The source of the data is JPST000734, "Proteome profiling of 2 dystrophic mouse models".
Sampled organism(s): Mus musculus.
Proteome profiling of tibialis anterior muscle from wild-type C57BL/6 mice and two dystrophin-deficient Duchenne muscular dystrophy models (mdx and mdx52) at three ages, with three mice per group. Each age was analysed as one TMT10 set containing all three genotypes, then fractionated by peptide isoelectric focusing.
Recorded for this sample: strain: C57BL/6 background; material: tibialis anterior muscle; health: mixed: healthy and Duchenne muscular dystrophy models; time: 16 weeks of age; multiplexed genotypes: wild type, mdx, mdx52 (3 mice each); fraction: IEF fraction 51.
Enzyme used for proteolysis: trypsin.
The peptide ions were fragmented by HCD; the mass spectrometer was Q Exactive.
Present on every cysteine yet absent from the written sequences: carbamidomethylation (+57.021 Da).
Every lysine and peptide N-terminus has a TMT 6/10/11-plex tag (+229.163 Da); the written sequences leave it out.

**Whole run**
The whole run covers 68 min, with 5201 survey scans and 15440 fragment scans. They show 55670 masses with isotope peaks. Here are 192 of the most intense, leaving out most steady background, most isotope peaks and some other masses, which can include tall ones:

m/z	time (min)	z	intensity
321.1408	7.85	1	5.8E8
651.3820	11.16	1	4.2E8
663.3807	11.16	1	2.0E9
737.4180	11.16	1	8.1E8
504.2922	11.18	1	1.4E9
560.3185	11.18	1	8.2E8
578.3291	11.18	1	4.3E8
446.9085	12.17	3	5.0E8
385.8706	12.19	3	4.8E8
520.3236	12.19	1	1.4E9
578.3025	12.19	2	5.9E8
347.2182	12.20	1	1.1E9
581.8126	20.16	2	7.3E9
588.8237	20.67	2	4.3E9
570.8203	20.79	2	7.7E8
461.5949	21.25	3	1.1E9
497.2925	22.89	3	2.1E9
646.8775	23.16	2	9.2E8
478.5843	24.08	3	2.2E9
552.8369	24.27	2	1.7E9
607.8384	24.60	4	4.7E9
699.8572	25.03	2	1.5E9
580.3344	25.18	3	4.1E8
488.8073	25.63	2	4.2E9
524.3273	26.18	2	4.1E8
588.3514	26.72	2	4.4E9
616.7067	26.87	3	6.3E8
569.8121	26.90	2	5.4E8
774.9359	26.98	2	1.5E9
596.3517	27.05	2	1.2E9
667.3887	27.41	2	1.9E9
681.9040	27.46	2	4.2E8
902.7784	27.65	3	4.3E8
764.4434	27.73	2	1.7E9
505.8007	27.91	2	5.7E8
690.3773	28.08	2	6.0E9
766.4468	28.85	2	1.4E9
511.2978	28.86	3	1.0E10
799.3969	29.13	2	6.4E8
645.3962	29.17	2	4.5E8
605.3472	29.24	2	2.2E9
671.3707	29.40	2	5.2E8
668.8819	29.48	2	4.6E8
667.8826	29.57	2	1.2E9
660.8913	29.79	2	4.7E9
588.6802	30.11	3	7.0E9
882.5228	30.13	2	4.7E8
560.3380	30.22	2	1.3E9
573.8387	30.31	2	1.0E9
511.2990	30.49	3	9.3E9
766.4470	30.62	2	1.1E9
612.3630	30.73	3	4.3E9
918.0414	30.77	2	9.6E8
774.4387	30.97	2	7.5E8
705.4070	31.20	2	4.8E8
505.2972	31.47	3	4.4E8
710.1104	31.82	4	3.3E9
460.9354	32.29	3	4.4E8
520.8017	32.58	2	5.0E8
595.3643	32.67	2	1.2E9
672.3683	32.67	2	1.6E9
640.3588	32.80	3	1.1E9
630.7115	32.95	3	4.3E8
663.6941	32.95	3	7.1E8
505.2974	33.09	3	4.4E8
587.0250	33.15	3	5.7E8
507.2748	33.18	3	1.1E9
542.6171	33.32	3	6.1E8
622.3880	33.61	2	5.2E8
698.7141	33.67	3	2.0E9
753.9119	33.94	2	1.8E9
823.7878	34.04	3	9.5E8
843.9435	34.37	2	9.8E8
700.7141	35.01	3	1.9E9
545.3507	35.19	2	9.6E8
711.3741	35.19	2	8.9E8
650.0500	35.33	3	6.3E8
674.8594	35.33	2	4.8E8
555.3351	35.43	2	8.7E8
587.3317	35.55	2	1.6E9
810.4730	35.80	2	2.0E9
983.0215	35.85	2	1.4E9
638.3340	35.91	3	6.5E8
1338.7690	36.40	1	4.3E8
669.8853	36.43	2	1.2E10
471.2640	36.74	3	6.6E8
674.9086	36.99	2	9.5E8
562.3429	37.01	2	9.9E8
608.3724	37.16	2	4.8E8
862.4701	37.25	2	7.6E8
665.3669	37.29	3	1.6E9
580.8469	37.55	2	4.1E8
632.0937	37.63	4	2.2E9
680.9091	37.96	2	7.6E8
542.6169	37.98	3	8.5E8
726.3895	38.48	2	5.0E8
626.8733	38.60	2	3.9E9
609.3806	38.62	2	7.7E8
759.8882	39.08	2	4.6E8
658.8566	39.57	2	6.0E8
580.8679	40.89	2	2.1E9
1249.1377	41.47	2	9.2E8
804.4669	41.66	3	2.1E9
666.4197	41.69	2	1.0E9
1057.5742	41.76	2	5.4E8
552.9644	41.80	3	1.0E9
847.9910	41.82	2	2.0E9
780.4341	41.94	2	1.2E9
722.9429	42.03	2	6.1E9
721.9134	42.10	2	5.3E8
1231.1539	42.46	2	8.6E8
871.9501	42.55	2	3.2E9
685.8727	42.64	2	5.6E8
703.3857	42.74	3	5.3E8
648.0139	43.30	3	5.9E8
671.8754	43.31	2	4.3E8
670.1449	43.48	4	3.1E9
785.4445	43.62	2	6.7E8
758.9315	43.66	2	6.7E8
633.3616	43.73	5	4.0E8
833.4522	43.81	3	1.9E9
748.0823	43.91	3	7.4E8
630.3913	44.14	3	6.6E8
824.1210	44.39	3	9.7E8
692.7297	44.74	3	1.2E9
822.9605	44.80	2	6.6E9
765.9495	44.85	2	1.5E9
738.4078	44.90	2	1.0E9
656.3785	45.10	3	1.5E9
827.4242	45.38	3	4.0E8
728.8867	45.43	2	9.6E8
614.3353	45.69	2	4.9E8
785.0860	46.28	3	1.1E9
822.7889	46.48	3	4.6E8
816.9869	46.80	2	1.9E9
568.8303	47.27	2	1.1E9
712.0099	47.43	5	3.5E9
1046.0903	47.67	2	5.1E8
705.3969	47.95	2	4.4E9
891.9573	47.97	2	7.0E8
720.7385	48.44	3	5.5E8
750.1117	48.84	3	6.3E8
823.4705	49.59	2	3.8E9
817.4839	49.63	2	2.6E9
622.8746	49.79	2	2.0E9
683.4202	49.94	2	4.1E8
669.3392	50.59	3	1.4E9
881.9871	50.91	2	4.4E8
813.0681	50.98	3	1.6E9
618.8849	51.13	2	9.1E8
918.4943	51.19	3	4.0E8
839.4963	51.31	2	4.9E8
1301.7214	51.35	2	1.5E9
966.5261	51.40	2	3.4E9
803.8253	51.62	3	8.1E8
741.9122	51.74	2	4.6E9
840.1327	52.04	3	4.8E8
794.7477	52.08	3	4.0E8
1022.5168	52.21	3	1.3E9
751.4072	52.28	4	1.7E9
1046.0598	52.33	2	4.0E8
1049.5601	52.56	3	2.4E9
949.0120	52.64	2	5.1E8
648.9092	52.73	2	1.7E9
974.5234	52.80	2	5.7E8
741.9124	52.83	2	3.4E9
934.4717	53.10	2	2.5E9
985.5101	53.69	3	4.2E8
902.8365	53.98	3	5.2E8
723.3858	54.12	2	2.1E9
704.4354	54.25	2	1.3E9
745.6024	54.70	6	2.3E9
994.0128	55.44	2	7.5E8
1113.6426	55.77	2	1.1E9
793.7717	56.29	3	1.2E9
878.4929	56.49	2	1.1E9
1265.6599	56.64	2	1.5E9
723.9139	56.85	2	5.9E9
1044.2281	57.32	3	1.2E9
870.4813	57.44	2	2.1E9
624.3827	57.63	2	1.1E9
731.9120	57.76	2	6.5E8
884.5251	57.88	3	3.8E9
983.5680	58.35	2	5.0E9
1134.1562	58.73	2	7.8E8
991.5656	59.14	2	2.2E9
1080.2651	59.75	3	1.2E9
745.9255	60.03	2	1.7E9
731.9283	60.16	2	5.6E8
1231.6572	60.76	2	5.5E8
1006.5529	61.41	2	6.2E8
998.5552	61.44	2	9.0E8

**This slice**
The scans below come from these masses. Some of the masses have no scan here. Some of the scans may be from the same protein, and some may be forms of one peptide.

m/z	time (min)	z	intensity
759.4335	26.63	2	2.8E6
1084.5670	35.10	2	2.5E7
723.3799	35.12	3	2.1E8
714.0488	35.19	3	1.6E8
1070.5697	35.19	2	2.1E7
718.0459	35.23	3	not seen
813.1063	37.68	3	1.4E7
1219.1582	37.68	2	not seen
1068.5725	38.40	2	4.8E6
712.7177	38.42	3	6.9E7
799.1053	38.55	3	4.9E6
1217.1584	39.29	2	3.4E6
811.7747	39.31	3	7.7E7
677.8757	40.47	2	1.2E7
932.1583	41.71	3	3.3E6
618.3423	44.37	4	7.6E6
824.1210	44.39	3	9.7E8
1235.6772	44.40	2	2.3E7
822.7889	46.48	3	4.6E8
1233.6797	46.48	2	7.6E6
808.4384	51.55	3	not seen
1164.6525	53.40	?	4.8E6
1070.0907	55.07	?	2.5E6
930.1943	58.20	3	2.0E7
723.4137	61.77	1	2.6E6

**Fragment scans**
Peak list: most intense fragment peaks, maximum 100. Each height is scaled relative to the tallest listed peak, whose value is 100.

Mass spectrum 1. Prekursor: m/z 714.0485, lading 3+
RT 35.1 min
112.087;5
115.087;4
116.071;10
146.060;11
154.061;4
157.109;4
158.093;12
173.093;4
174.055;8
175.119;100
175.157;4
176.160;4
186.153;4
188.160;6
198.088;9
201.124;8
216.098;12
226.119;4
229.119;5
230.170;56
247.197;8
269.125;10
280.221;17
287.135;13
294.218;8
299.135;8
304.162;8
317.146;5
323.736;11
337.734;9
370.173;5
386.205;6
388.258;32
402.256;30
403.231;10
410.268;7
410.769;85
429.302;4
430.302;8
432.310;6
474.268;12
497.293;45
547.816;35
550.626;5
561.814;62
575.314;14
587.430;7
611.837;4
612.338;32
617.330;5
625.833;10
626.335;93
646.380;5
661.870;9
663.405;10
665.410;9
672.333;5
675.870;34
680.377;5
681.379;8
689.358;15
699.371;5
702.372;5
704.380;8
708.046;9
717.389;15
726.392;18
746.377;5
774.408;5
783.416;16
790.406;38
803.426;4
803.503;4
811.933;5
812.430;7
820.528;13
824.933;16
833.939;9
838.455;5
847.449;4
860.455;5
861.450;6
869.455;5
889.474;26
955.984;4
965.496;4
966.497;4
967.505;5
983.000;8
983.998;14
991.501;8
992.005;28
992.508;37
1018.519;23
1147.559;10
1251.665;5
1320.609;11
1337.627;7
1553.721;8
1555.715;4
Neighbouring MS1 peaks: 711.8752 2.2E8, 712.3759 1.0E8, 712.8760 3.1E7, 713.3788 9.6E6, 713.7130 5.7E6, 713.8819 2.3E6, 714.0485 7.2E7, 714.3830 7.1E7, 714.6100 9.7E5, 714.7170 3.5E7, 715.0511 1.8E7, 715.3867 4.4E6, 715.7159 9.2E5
Peak assignments: 175.119 = y1, 304.162 = y2, 403.231 = y3, 474.268 = y4, 575.314 = y5, 689.358 = y6, 790.406 = y7, 889.474 = y8, 1018.519 = y9, 1147.559 = y10, 1337.627 = y11, 1553.721 = y13, 587.430 = b1, 294.218 = b1^2, 337.734 = b2^2, 803.503 = b3, 402.256 = b3^2, 497.293 = b4^2, 561.814 = b5^2, 1251.665 = b6, 626.335 = b6^2, 675.870 = b7^2, 726.392 = b8^2, 783.416 = b9^2, 833.939 = b10^2, 869.455 = b11^2, 157.109 = y1-18, 158.093 = y1-17, 287.135 = y2-17, 386.205 = y3-17, 672.333 = y6-17, 1320.609 = y11-17, 617.330 = b6-18^2, 717.389 = b8-18^2, 774.408 = b9-18^2, 824.933 = b10-18^2, 860.455 = b11-18^2, 708.046 = p-18^3, 173.093 = internal TA, 198.088 = internal TN-18, 201.124 = internal VT, 216.098 = internal TN, 229.119 = internal EV, 299.135 = internal TNT-18, 317.146 = internal TNT, 112.087 = imm R-17, 230.170 = tag ion
Likeliest peptide: KSEW[+3.9949]EEVTNTAVER
Probability: 90%
From: Titin (Ttn, A2ASS6)

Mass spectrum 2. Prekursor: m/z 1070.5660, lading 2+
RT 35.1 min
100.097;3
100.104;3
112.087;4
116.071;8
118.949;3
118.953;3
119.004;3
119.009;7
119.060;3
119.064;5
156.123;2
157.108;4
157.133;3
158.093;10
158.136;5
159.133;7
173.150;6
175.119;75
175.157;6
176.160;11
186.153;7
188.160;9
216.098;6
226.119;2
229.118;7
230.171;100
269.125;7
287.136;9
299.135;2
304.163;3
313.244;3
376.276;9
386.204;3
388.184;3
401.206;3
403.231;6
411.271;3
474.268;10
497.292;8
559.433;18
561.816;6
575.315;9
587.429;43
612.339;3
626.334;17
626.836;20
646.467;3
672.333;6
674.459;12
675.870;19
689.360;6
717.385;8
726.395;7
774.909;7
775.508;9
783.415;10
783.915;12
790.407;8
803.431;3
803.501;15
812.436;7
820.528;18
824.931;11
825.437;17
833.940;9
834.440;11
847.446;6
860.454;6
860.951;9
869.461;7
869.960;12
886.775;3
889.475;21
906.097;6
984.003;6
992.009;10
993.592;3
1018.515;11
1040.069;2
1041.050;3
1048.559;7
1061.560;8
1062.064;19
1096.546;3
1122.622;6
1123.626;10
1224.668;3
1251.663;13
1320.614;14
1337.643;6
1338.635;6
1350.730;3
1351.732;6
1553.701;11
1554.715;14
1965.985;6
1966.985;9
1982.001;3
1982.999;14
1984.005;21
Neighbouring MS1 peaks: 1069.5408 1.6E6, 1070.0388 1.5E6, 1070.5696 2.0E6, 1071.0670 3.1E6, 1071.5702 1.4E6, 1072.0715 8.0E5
Same neutral mass as scan 1, in a different charge state and at about the same time. Recurring here: that scan's y4, y5, y6, y7, y8, y9, y11 and y13.
Peak assignments: 175.119 = y1, 304.163 = y2, 403.231 = y3, 474.268 = y4, 575.315 = y5, 689.360 = y6, 790.407 = y7, 889.475 = y8, 1018.515 = y9, 1337.643 = y11, 1553.701 = y13, 587.429 = b1, 674.459 = b2, 803.501 = b3, 1122.622 = b5, 1251.663 = b6, 1350.730 = b7, 675.870 = b7^2, 726.395 = b8^2, 783.415 = b9^2, 833.940 = b10^2, 869.461 = b11^2, 157.108 = y1-18, 158.093 = y1-17, 287.136 = y2-17, 386.204 = y3-17, 672.333 = y6-17, 1320.614 = y11-17, 717.385 = b8-18^2, 774.909 = b9-17^2, 824.931 = b10-18^2, 860.454 = b11-18^2, 860.951 = b11-17^2, 559.433 = a1, 646.467 = a2, 775.508 = a3, 1061.560 = p-18^2, 1062.064 = p-17^2, 216.098 = internal TN, 229.118 = internal EV, 388.184 = internal TNTA, 401.206 = internal TAVE, 112.087 = imm R-17, 230.171 = tag ion, 783.915 = b9^2 13C, 825.437 = b10-18^2 13C, 834.440 = b10^2 13C, 869.960 = b11^2 13C, 1338.635 = y11 13C, 1554.715 = y13 13C
Likeliest peptide: KSEW[+3.9949]EEVTNTAVER
Probability: 90%
From: Titin (Ttn, A2ASS6)

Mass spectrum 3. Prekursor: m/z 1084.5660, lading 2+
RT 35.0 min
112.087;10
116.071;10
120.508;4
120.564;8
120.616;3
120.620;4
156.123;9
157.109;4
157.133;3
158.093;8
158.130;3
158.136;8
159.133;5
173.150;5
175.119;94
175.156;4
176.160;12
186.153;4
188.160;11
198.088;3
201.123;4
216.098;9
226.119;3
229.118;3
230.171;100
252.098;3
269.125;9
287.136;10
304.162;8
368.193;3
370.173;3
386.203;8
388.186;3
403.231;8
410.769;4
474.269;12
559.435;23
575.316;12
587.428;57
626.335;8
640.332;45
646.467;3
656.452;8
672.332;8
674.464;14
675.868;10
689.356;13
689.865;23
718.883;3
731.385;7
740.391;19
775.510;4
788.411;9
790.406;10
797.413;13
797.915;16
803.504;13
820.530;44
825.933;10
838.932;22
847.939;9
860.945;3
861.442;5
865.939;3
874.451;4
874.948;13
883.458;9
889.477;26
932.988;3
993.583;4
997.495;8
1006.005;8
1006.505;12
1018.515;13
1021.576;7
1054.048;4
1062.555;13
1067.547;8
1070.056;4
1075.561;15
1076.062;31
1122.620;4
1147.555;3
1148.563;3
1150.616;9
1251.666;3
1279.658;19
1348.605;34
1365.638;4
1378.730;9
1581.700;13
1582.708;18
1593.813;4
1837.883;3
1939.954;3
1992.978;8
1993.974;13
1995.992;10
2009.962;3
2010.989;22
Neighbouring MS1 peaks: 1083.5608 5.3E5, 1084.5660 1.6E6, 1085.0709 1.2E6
Against scan 1, the neutral mass is about 27.99 Da heavier. Recurring here: scan 1's y3, y4, y5, y6, y7, y8, y9 and y10. Moved by the same mass, divided by the ion's charge: that scan's b6 to 1279.658, b7^2 to 689.865, b8^2 to 740.391, b9^2 to 797.413, b10^2 to 847.939.
Peak assignments: 175.119 = y1, 304.162 = y2, 403.231 = y3, 474.269 = y4, 575.316 = y5, 689.356 = y6, 790.406 = y7, 889.477 = y8, 1018.515 = y9, 1147.555 = y10, 1365.638 = y11, 1581.700 = y13, 587.428 = b1, 674.464 = b2, 803.504 = b3, 1021.576 = b4, 1150.616 = b5, 1279.658 = b6, 1378.730 = b7, 689.865 = b7^2, 740.391 = b8^2, 1593.813 = b9, 797.413 = b9^2, 847.939 = b10^2, 883.458 = b11^2, 932.988 = b12^2, 157.109 = y1-18, 158.093 = y1-17, 287.136 = y2-17, 386.203 = y3-17, 672.332 = y6-17, 1348.605 = y11-17, 656.452 = b2-18, 731.385 = b8-18^2, 788.411 = b9-18^2, 838.932 = b10-18^2, 874.451 = b11-18^2, 874.948 = b11-17^2, 559.435 = a1, 646.467 = a2, 775.510 = a3, 993.583 = a4, 1122.620 = a5, 1251.666 = a6, 1075.561 = p-18^2, 1076.062 = p-17^2, 198.088 = internal TN-18, 201.123 = internal VT, 216.098 = internal TN, 229.118 = internal EV, 388.186 = internal TNTA, 112.087 = imm R-17, 230.171 = tag ion, 797.915 = b9^2 13C, 1148.563 = y10 13C, 1582.708 = y13 13C
Likeliest peptide: KSEW[+31.9898]EEVTNTAVER
Probability: 90%
From: Titin (Ttn, A2ASS6)

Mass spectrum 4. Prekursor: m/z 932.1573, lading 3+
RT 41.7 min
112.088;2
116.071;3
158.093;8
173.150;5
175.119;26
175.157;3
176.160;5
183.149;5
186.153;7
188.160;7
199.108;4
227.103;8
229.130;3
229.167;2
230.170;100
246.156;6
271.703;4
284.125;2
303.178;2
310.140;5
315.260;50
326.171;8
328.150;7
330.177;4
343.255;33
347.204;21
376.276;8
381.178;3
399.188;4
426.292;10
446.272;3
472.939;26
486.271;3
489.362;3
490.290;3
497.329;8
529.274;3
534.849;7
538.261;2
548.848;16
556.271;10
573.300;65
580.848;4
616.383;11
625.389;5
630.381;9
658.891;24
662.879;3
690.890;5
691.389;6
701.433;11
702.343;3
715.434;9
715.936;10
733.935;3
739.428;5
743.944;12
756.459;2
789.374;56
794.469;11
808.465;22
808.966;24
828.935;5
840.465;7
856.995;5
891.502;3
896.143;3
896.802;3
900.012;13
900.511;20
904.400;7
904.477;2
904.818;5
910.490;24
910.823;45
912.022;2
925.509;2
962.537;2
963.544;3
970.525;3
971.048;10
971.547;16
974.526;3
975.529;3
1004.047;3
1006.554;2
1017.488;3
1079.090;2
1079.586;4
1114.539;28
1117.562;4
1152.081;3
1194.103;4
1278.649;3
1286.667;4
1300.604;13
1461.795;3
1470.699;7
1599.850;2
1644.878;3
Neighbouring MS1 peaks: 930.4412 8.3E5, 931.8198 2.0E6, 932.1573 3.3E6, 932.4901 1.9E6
Peak assignments: 175.119 = y1, 246.156 = y2, 347.204 = y3, 573.300 = y5, 702.343 = y6, 789.374 = y7, 904.400 = y8, 1017.488 = y9, 1114.539 = y10, 1300.604 = y12, 1470.699 = y14, 343.255 = b1, 490.290 = b2, 580.848 = b6^2, 690.890 = b8^2, 840.465 = b11^2, 158.093 = y1-17, 229.130 = y2-17, 330.177 = y3-17, 556.271 = y5-17, 426.292 = b2-64, 497.329 = b3-64, 625.389 = b4-64, 739.428 = b5-64, 315.260 = a1, 910.490 = p-64^3, 284.125 = internal GEP, 310.140 = internal PET-18, 326.171 = internal PLD, 328.150 = internal PET, 399.188 = internal PETA, 112.088 = imm R-17, 230.170 = tag ion, 691.389 = b8^2 13C, 910.823 = p-64^3 13C
Likeliest peptide: IM[+15.9949]AQNKYGIGEPLDSEPETAR as its M+1 isotope
Probability: 99%
From: Titin (Ttn, A2ASS6)

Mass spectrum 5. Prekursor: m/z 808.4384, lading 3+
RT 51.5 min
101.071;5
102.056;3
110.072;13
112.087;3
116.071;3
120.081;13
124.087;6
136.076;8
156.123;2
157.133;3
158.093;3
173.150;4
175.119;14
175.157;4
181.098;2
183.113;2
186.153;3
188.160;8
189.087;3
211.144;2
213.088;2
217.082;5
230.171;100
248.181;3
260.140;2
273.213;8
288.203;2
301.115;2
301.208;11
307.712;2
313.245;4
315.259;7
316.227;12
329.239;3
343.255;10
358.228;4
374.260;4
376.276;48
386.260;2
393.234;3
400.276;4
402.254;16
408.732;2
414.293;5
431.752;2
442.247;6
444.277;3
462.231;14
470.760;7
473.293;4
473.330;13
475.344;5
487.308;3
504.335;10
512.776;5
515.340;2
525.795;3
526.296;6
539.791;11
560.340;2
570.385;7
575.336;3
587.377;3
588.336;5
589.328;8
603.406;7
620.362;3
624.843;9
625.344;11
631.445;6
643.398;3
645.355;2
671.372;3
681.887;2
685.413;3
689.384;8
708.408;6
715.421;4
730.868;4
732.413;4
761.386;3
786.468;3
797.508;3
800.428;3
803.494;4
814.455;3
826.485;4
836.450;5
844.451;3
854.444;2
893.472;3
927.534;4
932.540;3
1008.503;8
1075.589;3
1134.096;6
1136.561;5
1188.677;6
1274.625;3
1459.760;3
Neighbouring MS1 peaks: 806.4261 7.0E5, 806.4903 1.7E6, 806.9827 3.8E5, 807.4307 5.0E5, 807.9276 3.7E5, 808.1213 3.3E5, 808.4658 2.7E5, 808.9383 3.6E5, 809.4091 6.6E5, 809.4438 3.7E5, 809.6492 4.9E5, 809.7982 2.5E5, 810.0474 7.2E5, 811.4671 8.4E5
Peak assignments: 376.276 = y1, 475.344 = y2, 631.445 = y3, 316.227 = y3^2, 803.494 = y5, 932.540 = y6, 1075.589 = y7, 1188.677 = y8, 708.408 = y10^2, 301.208 = b1, 402.254 = b2, 588.336 = b3, 689.384 = b4, 836.450 = b5, 893.472 = b6, 1008.503 = b7, 1136.561 = b8, 307.712 = y3-17^2, 786.468 = y5-17, 671.372 = b4-18, 273.213 = a1, 374.260 = a2, 560.340 = a3, 301.115 = internal GDQ, 101.071 = imm Q, 102.056 = imm E, 112.087 = imm R-17, 120.081 = imm F, 230.171 = tag ion
Likeliest peptide: ATWTFGDQVLE[+14.0157]EGDRVK
Probability: 85%
Other contenders: another sequence or form 15%
From: Titin (Ttn, A2ASS6)

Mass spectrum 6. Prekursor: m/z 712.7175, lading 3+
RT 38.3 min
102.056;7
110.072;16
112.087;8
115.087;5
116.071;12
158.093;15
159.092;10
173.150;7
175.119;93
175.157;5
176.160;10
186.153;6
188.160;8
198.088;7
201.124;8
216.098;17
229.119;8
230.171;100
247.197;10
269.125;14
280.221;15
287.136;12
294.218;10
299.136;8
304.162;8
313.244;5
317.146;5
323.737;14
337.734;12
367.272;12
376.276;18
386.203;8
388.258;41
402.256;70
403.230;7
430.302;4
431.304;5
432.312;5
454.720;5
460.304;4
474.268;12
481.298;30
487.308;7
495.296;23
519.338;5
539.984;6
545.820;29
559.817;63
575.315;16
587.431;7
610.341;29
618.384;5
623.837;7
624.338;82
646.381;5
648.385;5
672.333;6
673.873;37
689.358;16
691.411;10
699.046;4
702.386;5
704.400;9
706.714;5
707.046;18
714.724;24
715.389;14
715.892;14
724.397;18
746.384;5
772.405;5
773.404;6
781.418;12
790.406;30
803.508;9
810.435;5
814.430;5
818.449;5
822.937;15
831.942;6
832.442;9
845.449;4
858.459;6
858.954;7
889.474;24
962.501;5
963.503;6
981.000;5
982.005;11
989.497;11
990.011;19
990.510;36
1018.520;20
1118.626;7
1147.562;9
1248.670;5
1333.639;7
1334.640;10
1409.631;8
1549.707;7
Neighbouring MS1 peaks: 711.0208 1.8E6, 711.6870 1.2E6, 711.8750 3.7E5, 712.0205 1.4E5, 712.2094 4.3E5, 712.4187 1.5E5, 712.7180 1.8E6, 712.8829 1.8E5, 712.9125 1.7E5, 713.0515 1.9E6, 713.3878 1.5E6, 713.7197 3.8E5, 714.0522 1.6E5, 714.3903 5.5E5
Against scan 2, the neutral mass is about 3.99 Da lighter. Recurring here: that scan's y2, y3, y4, y5, y6, y7, y8 and y9. Moved by the same mass, divided by the ion's charge: that scan's b5 to 1118.626, b7^2 to 673.873, b8^2 to 724.397, b9^2 to 781.418, b10^2 to 831.942.
Peak assignments: 175.119 = y1, 304.162 = y2, 403.230 = y3, 474.268 = y4, 575.315 = y5, 689.358 = y6, 790.406 = y7, 889.474 = y8, 1018.520 = y9, 1147.562 = y10, 1333.639 = y11, 1549.707 = y13, 587.431 = b1, 294.218 = b1^2, 337.734 = b2^2, 803.508 = b3, 402.256 = b3^2, 495.296 = b4^2, 1118.626 = b5, 559.817 = b5^2, 624.338 = b6^2, 673.873 = b7^2, 724.397 = b8^2, 781.418 = b9^2, 831.942 = b10^2, 158.093 = y1-17, 287.136 = y2-17, 386.203 = y3-17, 672.333 = y6-17, 715.389 = b8-18^2, 822.937 = b10-18^2, 858.459 = b11-18^2, 858.954 = b11-17^2, 706.714 = p-18^3, 707.046 = p-17^3, 198.088 = internal TN-18, 201.124 = internal VT, 216.098 = internal TN, 229.119 = internal EV, 299.136 = internal TNT-18, 317.146 = internal TNT, 102.056 = imm E, 112.087 = imm R-17, 159.092 = imm W, 230.171 = tag ion, 715.892 = b8-18^2 13C, 832.442 = b10^2 13C, 1334.640 = y11 13C
Likeliest peptide: KSEWEEVTNTAVER
Probability: 99%
From: Titin (Ttn, A2ASS6)

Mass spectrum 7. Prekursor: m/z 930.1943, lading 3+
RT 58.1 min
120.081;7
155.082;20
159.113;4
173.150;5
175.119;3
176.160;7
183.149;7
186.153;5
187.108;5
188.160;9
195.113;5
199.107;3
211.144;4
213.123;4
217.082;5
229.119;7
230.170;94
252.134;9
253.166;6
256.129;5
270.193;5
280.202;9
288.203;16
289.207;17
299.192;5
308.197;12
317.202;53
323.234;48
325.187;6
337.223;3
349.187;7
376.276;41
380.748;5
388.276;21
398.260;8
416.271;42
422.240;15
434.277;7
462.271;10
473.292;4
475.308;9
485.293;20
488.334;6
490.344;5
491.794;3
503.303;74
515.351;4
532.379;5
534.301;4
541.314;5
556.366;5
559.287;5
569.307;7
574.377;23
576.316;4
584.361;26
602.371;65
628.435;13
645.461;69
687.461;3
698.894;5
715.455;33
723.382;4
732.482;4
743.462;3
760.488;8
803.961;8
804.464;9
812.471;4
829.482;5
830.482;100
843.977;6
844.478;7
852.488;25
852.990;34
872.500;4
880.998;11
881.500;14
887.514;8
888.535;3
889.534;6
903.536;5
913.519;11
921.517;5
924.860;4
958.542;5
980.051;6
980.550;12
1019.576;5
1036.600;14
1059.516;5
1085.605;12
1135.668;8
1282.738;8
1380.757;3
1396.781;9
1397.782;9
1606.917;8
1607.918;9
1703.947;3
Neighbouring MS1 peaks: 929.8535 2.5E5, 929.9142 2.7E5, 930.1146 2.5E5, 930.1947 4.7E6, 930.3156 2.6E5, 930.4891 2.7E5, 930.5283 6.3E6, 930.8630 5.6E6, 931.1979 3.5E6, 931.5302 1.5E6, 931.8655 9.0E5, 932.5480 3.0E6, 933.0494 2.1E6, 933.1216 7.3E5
Peak assignments: 376.276 = y1, 532.379 = y2, 645.461 = y3, 323.234 = y3^2, 760.488 = y4, 380.748 = y4^2, 889.534 = y5, 1036.600 = y6, 1135.668 = y7, 1282.738 = y8, 1396.781 = y9, 698.894 = y9^2, 1606.917 = y11, 803.961 = y11^2, 852.488 = y12^2, 880.998 = y13^2, 980.051 = y15^2, 317.202 = b1, 416.271 = b2, 503.303 = b3, 602.371 = b4, 715.455 = b5, 830.482 = b6, 1085.605 = b9, 515.351 = y2-17, 628.435 = y3-17, 743.462 = y4-17, 872.500 = y5-17, 1019.576 = y6-17, 843.977 = y12-17^2, 398.260 = b2-18, 485.293 = b3-18, 584.361 = b4-18, 812.471 = b6-18, 913.519 = b7-18, 289.207 = a1, 388.276 = a2, 475.308 = a3, 574.377 = a4, 687.461 = a5, 155.082 = internal PG, 159.113 = internal VS-28, 183.149 = internal PI-28, 187.108 = internal VS, 195.113 = internal PP, 199.107 = internal TP, 211.144 = internal PI, 217.082 = internal DT, 229.119 = internal LD, 252.134 = internal PGP, 256.129 = internal TPG, 270.193 = internal IR, 308.197 = internal PPI, 325.187 = internal PIN, 349.187 = internal PGPP, 422.240 = internal PPIN, 462.271 = internal PGPPI, 569.307 = internal PPINF, 576.316 = internal PGPPIN, 120.081 = imm F, 230.170 = tag ion, 804.464 = y11^2 13C, 844.478 = y12-17^2 13C, 852.990 = y12^2 13C, 881.500 = y13^2 13C, 980.550 = y15^2 13C, 1397.782 = y9 13C, 1607.918 = y11 13C
Likeliest peptide: SVSVLDTPGPPINFVFEDIRK
Probability: 99%
From: Titin (Ttn, A2ASS6)

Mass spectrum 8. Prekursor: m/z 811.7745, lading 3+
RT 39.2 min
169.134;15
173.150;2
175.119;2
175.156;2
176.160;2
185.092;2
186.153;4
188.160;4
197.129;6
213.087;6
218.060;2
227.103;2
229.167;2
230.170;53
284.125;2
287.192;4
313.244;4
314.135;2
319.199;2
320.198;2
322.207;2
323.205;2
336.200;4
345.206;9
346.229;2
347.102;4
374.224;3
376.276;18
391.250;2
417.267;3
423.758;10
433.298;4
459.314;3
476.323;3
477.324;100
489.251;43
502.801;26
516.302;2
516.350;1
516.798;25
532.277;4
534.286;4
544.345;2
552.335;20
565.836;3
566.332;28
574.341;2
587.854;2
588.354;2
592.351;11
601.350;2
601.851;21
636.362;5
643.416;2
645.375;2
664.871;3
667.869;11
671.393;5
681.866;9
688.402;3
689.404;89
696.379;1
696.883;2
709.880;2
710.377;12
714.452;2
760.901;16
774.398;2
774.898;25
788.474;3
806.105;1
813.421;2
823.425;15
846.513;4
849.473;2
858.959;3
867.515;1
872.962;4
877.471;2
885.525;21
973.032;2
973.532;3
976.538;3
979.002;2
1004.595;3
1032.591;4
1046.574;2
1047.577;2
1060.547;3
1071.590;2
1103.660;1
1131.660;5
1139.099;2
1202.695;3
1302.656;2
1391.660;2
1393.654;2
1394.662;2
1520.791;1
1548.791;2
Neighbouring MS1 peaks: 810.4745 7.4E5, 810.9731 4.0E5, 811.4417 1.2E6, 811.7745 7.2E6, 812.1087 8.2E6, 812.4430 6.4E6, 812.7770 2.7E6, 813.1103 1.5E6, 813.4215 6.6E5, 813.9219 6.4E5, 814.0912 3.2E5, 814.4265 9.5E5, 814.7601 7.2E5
Peak assignments: 376.276 = y1, 477.324 = y2, 592.351 = y3, 689.404 = y4, 345.206 = y4^2, 788.474 = y5, 885.525 = y6, 1071.590 = y8, 1302.656 = y10, 973.032 = y13^2, 287.192 = b1, 374.224 = b2, 489.251 = b3, 846.513 = b4, 423.758 = b4^2, 1032.591 = b5, 516.798 = b5^2, 1131.660 = b6, 566.332 = b6^2, 1202.695 = b7, 601.851 = b7^2, 681.866 = b8^2, 710.377 = b9^2, 1548.791 = b10, 774.898 = b10^2, 823.425 = b11^2, 872.962 = b12^2, 979.002 = b14^2, 459.314 = y2-18, 574.341 = y3-18, 671.393 = y4-18, 336.200 = y4-18^2, 867.515 = y6-18, 346.229 = a2, 1004.595 = a5, 1103.660 = a6, 1520.791 = a10, 806.105 = p-17^3, 169.134 = internal PV-28, 185.092 = internal PD-28, 197.129 = internal PV, 213.087 = internal PD, 218.060 = internal CG, 227.103 = internal EP, 284.125 = internal GEP, 314.135 = internal PDT, 347.102 = internal CGE, 516.350 = internal KW-28, 544.345 = internal KW, 643.416 = internal KWV, 714.452 = internal KWVA, 230.170 = tag ion, 973.532 = y13^2 13C
Likeliest peptide: GSDKWVACGEPVPDTK
Probability: 99%
From: Titin (Ttn, A2ASS6)

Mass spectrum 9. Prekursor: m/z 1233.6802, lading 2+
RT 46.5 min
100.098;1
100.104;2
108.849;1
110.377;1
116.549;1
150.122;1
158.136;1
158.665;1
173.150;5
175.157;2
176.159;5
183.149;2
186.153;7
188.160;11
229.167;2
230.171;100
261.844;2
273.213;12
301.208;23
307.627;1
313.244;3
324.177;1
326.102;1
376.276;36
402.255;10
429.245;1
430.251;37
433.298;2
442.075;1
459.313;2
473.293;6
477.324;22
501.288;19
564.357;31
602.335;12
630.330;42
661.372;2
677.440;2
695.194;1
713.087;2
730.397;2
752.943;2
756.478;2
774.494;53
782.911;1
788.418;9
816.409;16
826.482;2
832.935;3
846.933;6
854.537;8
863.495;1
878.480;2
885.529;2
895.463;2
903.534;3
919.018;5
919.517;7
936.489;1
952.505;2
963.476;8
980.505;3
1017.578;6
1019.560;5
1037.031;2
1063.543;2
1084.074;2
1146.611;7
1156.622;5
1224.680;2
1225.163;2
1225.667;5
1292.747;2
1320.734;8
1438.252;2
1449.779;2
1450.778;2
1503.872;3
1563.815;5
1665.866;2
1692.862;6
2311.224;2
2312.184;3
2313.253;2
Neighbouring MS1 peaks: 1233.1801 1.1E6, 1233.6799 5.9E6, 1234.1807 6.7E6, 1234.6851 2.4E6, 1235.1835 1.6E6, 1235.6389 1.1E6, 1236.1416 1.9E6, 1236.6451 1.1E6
Peak assignments: 376.276 = y1, 477.324 = y2, 564.357 = y3, 677.440 = y4, 774.494 = y5, 903.534 = y6, 1017.578 = y7, 1146.611 = y8, 1503.872 = y9, 919.018 = y11^2, 301.208 = b1, 430.251 = b2, 501.288 = b3, 630.330 = b4, 816.409 = b5, 963.476 = b6, 1320.734 = b7, 1449.779 = b8, 1563.815 = b9, 1692.862 = b10, 846.933 = b10^2, 895.463 = b11^2, 459.313 = y2-18, 756.478 = y5-18, 885.529 = y6-18, 1037.031 = b14-18^2, 273.213 = a1, 402.255 = a2, 473.293 = a3, 602.335 = a4, 788.418 = a5, 1292.747 = a7, 1224.680 = p-18^2, 1225.163 = p-17^2, 730.397 = internal KENE, 230.171 = tag ion, 919.517 = y11^2 13C, 1450.778 = b8 13C
Likeliest peptide: AEAEWFKENEPLSTK
Probability: 99%
From: Titin (Ttn, A2ASS6)

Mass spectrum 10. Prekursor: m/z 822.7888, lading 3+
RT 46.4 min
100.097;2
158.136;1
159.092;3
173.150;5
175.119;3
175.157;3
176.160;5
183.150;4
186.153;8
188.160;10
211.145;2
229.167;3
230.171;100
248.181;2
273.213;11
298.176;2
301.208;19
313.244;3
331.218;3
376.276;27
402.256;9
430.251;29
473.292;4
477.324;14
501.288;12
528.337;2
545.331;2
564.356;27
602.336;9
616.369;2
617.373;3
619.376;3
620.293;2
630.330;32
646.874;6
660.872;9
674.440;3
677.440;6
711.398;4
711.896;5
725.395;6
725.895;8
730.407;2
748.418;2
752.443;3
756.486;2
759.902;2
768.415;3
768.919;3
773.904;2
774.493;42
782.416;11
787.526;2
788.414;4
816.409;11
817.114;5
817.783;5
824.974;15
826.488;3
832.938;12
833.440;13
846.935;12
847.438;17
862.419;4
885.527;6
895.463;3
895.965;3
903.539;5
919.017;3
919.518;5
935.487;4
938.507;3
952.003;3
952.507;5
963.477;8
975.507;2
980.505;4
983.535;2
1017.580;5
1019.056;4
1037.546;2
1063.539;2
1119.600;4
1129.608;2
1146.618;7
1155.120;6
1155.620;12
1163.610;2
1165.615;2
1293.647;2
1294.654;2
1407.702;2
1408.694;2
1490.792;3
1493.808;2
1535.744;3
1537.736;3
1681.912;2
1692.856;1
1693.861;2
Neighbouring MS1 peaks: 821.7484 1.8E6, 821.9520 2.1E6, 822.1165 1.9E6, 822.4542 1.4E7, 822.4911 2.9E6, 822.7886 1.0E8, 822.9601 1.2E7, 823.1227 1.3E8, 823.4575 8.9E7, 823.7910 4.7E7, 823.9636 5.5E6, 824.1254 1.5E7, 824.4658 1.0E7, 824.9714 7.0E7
The same neutral mass as scan 9, at another charge and at about the same time. The peaks in common include scan 9's y2, y3, y4, y5, y6, y7, y8 and y11^2.
Peak assignments: 376.276 = y1, 477.324 = y2, 564.356 = y3, 677.440 = y4, 774.493 = y5, 903.539 = y6, 1017.580 = y7, 1146.618 = y8, 752.443 = y9^2, 919.017 = y11^2, 983.535 = y12^2, 1019.056 = y13^2, 301.208 = b1, 430.251 = b2, 501.288 = b3, 630.330 = b4, 816.409 = b5, 963.477 = b6, 660.872 = b7^2, 725.395 = b8^2, 782.416 = b9^2, 1692.856 = b10, 846.935 = b10^2, 895.463 = b11^2, 952.003 = b12^2, 756.486 = y5-18, 885.527 = y6-18, 773.904 = b9-17^2, 273.213 = a1, 402.256 = a2, 473.292 = a3, 602.336 = a4, 788.414 = a5, 935.487 = a6, 817.114 = p-17^3, 183.150 = internal PL-28, 211.145 = internal PL, 298.176 = internal PLS, 748.418 = internal FKEN, 159.092 = imm W, 230.171 = tag ion, 725.895 = b8^2 13C, 847.438 = b10^2 13C, 895.965 = b11^2 13C, 919.518 = y11^2 13C, 952.507 = b12^2 13C, 1693.861 = b10 13C
Likeliest peptide: AEAEWFKENEPLSTK
Probability: 99%
From: Titin (Ttn, A2ASS6)

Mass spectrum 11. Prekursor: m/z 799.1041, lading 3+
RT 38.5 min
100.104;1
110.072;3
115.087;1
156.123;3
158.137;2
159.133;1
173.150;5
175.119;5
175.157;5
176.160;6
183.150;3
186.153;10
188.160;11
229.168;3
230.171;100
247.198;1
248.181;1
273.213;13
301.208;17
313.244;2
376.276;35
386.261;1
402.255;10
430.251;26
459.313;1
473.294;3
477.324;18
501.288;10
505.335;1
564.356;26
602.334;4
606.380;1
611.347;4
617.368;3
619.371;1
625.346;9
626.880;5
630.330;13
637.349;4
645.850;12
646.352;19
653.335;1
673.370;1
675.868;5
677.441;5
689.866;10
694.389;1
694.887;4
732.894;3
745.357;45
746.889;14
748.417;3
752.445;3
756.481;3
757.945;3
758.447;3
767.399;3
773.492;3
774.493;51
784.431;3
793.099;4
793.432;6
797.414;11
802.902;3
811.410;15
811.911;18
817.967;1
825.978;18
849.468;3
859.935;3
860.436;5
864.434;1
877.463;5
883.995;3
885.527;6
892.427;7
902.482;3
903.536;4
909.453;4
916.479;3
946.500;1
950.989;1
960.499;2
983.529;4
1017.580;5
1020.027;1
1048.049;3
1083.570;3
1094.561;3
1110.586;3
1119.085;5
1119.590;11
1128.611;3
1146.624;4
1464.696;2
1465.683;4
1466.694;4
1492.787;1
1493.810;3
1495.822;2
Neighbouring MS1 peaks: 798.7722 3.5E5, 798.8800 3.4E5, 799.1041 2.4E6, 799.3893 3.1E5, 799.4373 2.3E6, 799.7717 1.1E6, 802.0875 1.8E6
Against scan 10, the neutral mass is about 71.05 Da lighter. Recurring here: scan 10's y3, y4, y5, y6, y7, y8, y9^2 and y12^2. Shifted by that mass, divided by the ion's charge: scan 10's b7^2 to 625.346 (b6^2 here), b9^2 to 746.889 (b8^2 here), b10^2 to 811.410 (b9^2 here), b11^2 to 859.935 (b10^2 here), b12^2 to 916.479 (b11^2 here).
Peak assignments: 376.276 = y1, 477.324 = y2, 564.356 = y3, 677.441 = y4, 774.493 = y5, 903.536 = y6, 1017.580 = y7, 1146.624 = y8, 752.445 = y9^2, 825.978 = y10^2, 983.529 = y12^2, 430.251 = b2, 625.346 = b6^2, 1492.787 = b8, 746.889 = b8^2, 811.410 = b9^2, 859.935 = b10^2, 916.479 = b11^2, 459.313 = y2-18, 756.481 = y5-18, 885.527 = y6-18, 1128.611 = y8-18, 802.902 = b9-17^2, 950.989 = b12-18^2, 402.255 = a2, 793.099 = p-18^3, 793.432 = p-17^3, 505.335 = internal FK, 748.417 = internal FKEN, 230.171 = tag ion, 811.911 = b9^2 13C, 860.436 = b10^2 13C
Likeliest peptide: EAEWFKENEPLSTK
Probability: 85%
Other contenders: another sequence or form 15%
From: Titin (Ttn, A2ASS6)

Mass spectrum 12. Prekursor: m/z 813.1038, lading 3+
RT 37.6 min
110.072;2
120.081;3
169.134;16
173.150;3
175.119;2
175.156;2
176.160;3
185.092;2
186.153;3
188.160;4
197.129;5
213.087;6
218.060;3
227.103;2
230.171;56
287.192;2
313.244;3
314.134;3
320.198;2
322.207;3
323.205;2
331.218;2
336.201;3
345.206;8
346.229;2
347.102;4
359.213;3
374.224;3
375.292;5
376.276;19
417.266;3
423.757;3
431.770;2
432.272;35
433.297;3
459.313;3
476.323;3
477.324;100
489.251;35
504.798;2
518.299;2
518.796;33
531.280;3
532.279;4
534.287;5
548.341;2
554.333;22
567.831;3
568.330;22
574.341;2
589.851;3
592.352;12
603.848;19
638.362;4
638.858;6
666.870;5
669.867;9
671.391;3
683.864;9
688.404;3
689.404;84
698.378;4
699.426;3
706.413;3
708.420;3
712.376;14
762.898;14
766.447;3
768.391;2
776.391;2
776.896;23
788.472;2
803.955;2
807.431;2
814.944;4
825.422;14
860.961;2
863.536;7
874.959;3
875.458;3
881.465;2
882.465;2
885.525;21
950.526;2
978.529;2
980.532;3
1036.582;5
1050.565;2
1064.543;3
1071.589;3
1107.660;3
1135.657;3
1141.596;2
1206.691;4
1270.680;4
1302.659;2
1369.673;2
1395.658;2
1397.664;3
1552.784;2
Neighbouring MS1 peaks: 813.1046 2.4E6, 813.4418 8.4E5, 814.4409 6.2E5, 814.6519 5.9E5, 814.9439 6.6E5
Against scan 8, the neutral mass is about 3.99 Da heavier. Recurring here: that scan's y2, y3, y4, y4^2, y5, y6, y8 and y10. Moved by the same mass, divided by the ion's charge: that scan's b5 to 1036.582, b5^2 to 518.796, b6 to 1135.657, b6^2 to 568.330, b7 to 1206.691.
Peak assignments: 376.276 = y1, 477.324 = y2, 592.352 = y3, 689.404 = y4, 345.206 = y4^2, 788.472 = y5, 885.525 = y6, 1071.589 = y8, 1302.659 = y10, 287.192 = b1, 374.224 = b2, 489.251 = b3, 423.757 = b4^2, 1036.582 = b5, 518.796 = b5^2, 1135.657 = b6, 568.330 = b6^2, 1206.691 = b7, 603.848 = b7^2, 683.864 = b8^2, 712.376 = b9^2, 1552.784 = b10, 776.896 = b10^2, 825.422 = b11^2, 874.959 = b12^2, 459.313 = y2-18, 574.341 = y3-18, 671.391 = y4-18, 336.201 = y4-18^2, 346.229 = a2, 1107.660 = a6, 807.431 = p-17^3, 169.134 = internal PV-28, 185.092 = internal PD-28, 197.129 = internal PV, 213.087 = internal PD, 218.060 = internal CG, 227.103 = internal EP, 314.134 = internal PDT, 347.102 = internal CGE, 548.341 = internal KW[+3.9949], 230.171 = tag ion, 875.458 = b12^2 13C
Likeliest peptide: GSDKW[+3.9949]VACGEPVPDTK
Probability: 90%
From: Titin (Ttn, A2ASS6)

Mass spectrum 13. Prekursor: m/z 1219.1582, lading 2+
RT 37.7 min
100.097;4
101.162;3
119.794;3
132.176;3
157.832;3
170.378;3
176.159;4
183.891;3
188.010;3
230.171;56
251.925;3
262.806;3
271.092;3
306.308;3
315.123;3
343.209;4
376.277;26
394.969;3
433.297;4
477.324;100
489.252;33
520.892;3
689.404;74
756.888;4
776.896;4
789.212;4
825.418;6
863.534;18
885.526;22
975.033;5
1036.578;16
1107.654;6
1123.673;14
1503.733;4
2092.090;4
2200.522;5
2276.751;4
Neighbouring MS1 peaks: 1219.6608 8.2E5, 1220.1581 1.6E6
Peak assignments: 376.277 = y1, 477.324 = y2, 689.404 = y4, 885.526 = y6, 975.033 = y13^2, 489.252 = b3, 1036.578 = b5, 776.896 = b10^2, 825.418 = b11^2, 230.171 = tag ion
Likeliest peptide: GSDKW[+3.9949]VACGEPVPDTK
Probability: 40%
Other contenders: another sequence or form 60%
From: Titin (Ttn, A2ASS6), if the peptide is right

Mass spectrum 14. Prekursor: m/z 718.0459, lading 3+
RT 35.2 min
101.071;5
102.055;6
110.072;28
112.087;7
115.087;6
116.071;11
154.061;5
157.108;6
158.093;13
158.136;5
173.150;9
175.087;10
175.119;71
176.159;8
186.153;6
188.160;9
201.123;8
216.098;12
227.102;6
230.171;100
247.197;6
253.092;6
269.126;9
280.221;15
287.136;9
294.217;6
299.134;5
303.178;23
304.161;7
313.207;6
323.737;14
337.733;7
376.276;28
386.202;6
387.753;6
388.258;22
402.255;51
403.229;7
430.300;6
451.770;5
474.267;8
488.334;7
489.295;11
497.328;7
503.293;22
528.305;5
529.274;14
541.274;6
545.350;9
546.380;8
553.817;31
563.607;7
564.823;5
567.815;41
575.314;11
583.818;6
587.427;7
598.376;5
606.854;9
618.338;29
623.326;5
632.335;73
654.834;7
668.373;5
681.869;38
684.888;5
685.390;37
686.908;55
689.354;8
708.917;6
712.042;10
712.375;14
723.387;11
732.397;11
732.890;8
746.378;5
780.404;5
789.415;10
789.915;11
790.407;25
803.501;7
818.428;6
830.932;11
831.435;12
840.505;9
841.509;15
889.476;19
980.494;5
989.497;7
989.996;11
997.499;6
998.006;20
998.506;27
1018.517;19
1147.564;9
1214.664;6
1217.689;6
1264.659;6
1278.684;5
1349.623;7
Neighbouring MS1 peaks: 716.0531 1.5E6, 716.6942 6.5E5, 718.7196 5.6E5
Relative to scan 6, the neutral mass is about 15.99 Da heavier. The peaks in common include that scan's y3, y4, y5, y6, y7, y8, y9 and y10. Shifted by that mass, divided by the ion's charge: that scan's b4^2 to 503.293, b5^2 to 567.815, b6^2 to 632.335, b7^2 to 681.869, b8^2 to 732.397.
Peak assignments: 175.119 = y1, 304.161 = y2, 403.229 = y3, 474.267 = y4, 575.314 = y5, 689.354 = y6, 790.407 = y7, 889.476 = y8, 1018.517 = y9, 1147.564 = y10, 1349.623 = y11, 587.427 = b1, 294.217 = b1^2, 337.733 = b2^2, 803.501 = b3, 402.255 = b3^2, 503.293 = b4^2, 567.815 = b5^2, 632.335 = b6^2, 681.869 = b7^2, 732.397 = b8^2, 789.415 = b9^2, 157.108 = y1-18, 158.093 = y1-17, 287.136 = y2-17, 386.202 = y3-17, 623.326 = b6-18^2, 723.387 = b8-18^2, 780.404 = b9-18^2, 830.932 = b10-18^2, 831.435 = b10-17^2, 712.042 = p-18^3, 712.375 = p-17^3, 201.123 = internal VT, 216.098 = internal TN, 102.055 = imm E, 112.087 = imm R-17, 230.171 = tag ion, 789.915 = b9^2 13C
Likeliest peptide: KSEW[+15.9949]EEVTNTAVER
Probability: 90%
From: Titin (Ttn, A2ASS6)

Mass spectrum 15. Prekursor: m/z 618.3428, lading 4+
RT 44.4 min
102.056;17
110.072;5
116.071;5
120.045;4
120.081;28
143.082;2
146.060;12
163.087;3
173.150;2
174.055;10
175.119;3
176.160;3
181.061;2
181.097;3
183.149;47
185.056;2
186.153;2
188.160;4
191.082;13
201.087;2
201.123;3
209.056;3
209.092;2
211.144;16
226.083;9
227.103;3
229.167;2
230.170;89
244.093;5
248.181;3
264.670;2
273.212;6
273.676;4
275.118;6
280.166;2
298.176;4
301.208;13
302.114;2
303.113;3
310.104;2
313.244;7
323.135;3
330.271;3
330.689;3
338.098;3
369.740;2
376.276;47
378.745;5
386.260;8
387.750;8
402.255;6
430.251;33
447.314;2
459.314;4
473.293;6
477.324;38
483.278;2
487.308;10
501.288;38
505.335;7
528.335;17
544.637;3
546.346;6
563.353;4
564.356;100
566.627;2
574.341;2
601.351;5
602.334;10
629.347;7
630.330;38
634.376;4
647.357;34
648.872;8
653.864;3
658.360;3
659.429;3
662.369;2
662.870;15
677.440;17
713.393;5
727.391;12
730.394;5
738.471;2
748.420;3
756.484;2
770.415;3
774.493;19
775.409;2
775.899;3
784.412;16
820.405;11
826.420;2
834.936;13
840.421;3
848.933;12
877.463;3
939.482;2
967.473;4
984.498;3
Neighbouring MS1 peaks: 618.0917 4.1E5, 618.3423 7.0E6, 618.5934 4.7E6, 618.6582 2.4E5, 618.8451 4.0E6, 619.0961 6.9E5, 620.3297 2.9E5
Compared with scan 9, the neutral mass is about 4.00 Da heavier. Recurring here: scan 9's b2, b3, b4, y1, y2, y3, y4 and y5. Moved by the same mass, divided by the ion's charge: that scan's b5 to 820.405, b6 to 967.473, b10^2 to 848.933.
Peak assignments: 376.276 = y1, 477.324 = y2, 564.356 = y3, 677.440 = y4, 774.493 = y5, 387.750 = y5^2, 301.208 = b1, 430.251 = b2, 501.288 = b3, 630.330 = b4, 820.405 = b5, 967.473 = b6, 662.870 = b7^2, 727.391 = b8^2, 784.412 = b9^2, 848.933 = b10^2, 459.314 = y2-18, 546.346 = y3-18, 273.676 = y3-18^2, 659.429 = y4-18, 756.484 = y5-18, 378.745 = y5-18^2, 483.278 = b3-18, 653.864 = b7-18^2, 775.409 = b9-18^2, 775.899 = b9-17^2, 840.421 = b10-17^2, 273.212 = a1, 402.255 = a2, 473.293 = a3, 602.334 = a4, 939.482 = a6, 183.149 = internal PL-28, 201.087 = internal EA, 201.123 = internal LS, 209.092 = internal EP-18, 211.144 = internal PL, 226.083 = internal EN-18, 227.103 = internal EP, 244.093 = internal EN, 280.166 = internal PLS-18, 298.176 = internal PLS, 487.308 = internal KE, 505.335 = internal FK, 601.351 = internal KEN, 634.376 = internal FKE, 730.394 = internal KENE, 748.420 = internal FKEN, 102.056 = imm E, 120.081 = imm F, 230.170 = tag ion
Likeliest peptide: AEAEW[+3.9949]FKENEPLSTK
Probability: 90%
From: Titin (Ttn, A2ASS6)

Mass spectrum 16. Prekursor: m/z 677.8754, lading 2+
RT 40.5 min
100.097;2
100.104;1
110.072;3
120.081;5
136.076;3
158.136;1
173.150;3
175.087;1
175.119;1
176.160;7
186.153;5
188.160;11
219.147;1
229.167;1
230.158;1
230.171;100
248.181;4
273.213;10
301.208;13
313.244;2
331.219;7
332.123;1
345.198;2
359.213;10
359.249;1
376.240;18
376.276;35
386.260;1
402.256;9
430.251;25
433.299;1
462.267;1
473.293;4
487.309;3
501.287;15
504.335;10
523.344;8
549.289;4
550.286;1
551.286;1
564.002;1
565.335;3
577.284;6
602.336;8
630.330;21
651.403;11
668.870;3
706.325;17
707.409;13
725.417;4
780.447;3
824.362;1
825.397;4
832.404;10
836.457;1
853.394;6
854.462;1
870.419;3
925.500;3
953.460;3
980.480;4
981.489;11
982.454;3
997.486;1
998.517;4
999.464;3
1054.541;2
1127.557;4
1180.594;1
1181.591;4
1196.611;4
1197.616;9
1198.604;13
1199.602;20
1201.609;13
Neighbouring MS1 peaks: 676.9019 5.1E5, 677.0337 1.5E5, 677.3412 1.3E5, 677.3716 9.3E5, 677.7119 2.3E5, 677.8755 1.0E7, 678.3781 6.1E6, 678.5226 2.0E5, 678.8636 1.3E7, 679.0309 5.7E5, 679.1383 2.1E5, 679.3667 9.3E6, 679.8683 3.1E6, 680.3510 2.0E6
Compared with scan 10, the neutral mass is about 1111.61 Da lighter. Recurring here: that scan's b1, b2, b3, b4 and y1.
Peak assignments: 376.276 = y1, 523.344 = y2, 725.417 = y3, 854.462 = y4, 925.500 = y5, 1054.541 = y6, 301.208 = b1, 430.251 = b2, 501.287 = b3, 630.330 = b4, 832.404 = b5, 359.249 = y1-17, 707.409 = y3-18, 836.457 = y4-18, 273.213 = a1, 402.256 = a2, 473.293 = a3, 602.336 = a4, 668.870 = p-18^2, 120.081 = imm F, 230.171 = tag ion
Likeliest peptide: AEAEW[+15.9949]FK
Probability: 90%
From: Titin (Ttn, A2ASS6)

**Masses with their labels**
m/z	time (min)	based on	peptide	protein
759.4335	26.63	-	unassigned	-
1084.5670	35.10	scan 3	KSEW[+31.9898]EEVTNTAVER	Ttn
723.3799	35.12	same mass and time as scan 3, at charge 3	KSEW[+31.9898]EEVTNTAVER	Ttn
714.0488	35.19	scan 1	KSEW[+3.9949]EEVTNTAVER	Ttn
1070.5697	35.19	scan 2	KSEW[+3.9949]EEVTNTAVER	Ttn
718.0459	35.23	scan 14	KSEW[+15.9949]EEVTNTAVER	Ttn
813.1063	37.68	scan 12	GSDKW[+3.9949]VACGEPVPDTK	Ttn
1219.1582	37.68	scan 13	GSDKW[+3.9949]VACGEPVPDTK (only a guess)	Ttn, if the peptide is right
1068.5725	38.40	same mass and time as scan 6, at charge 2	KSEWEEVTNTAVER	Ttn
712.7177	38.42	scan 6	KSEWEEVTNTAVER	Ttn
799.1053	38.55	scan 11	EAEWFKENEPLSTK	Ttn
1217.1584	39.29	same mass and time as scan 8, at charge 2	GSDKWVACGEPVPDTK	Ttn
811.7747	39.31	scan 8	GSDKWVACGEPVPDTK	Ttn
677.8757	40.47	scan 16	AEAEW[+15.9949]FK	Ttn
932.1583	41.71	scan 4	IM[+15.9949]AQNKYGIGEPLDSEPETAR as its M+1 isotope	Ttn
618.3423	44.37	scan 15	AEAEW[+3.9949]FKENEPLSTK	Ttn
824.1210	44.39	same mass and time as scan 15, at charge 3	AEAEW[+3.9949]FKENEPLSTK	Ttn
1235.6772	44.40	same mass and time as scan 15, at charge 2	AEAEW[+3.9949]FKENEPLSTK	Ttn
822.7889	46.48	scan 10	AEAEWFKENEPLSTK	Ttn
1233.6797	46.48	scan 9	AEAEWFKENEPLSTK	Ttn
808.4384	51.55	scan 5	ATWTFGDQVLE[+14.0157]EGDRVK	Ttn
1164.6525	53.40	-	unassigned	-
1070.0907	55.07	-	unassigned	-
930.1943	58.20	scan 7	SVSVLDTPGPPINFVFEDIRK	Ttn
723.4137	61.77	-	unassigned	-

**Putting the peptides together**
- Scans 1, 2, 3, 4, 5, 6, 7, 8, 9, 10, 11, 12, 14, 15 and 16: 8 peptides of Titin (Ttn, A2ASS6). These scans cover residues 14818-14832, 15215-15231, 15419-15434, 16584-16604, 17332-17345 and 18080-18100 of its 35213 residues. Scan 13 may belong here too.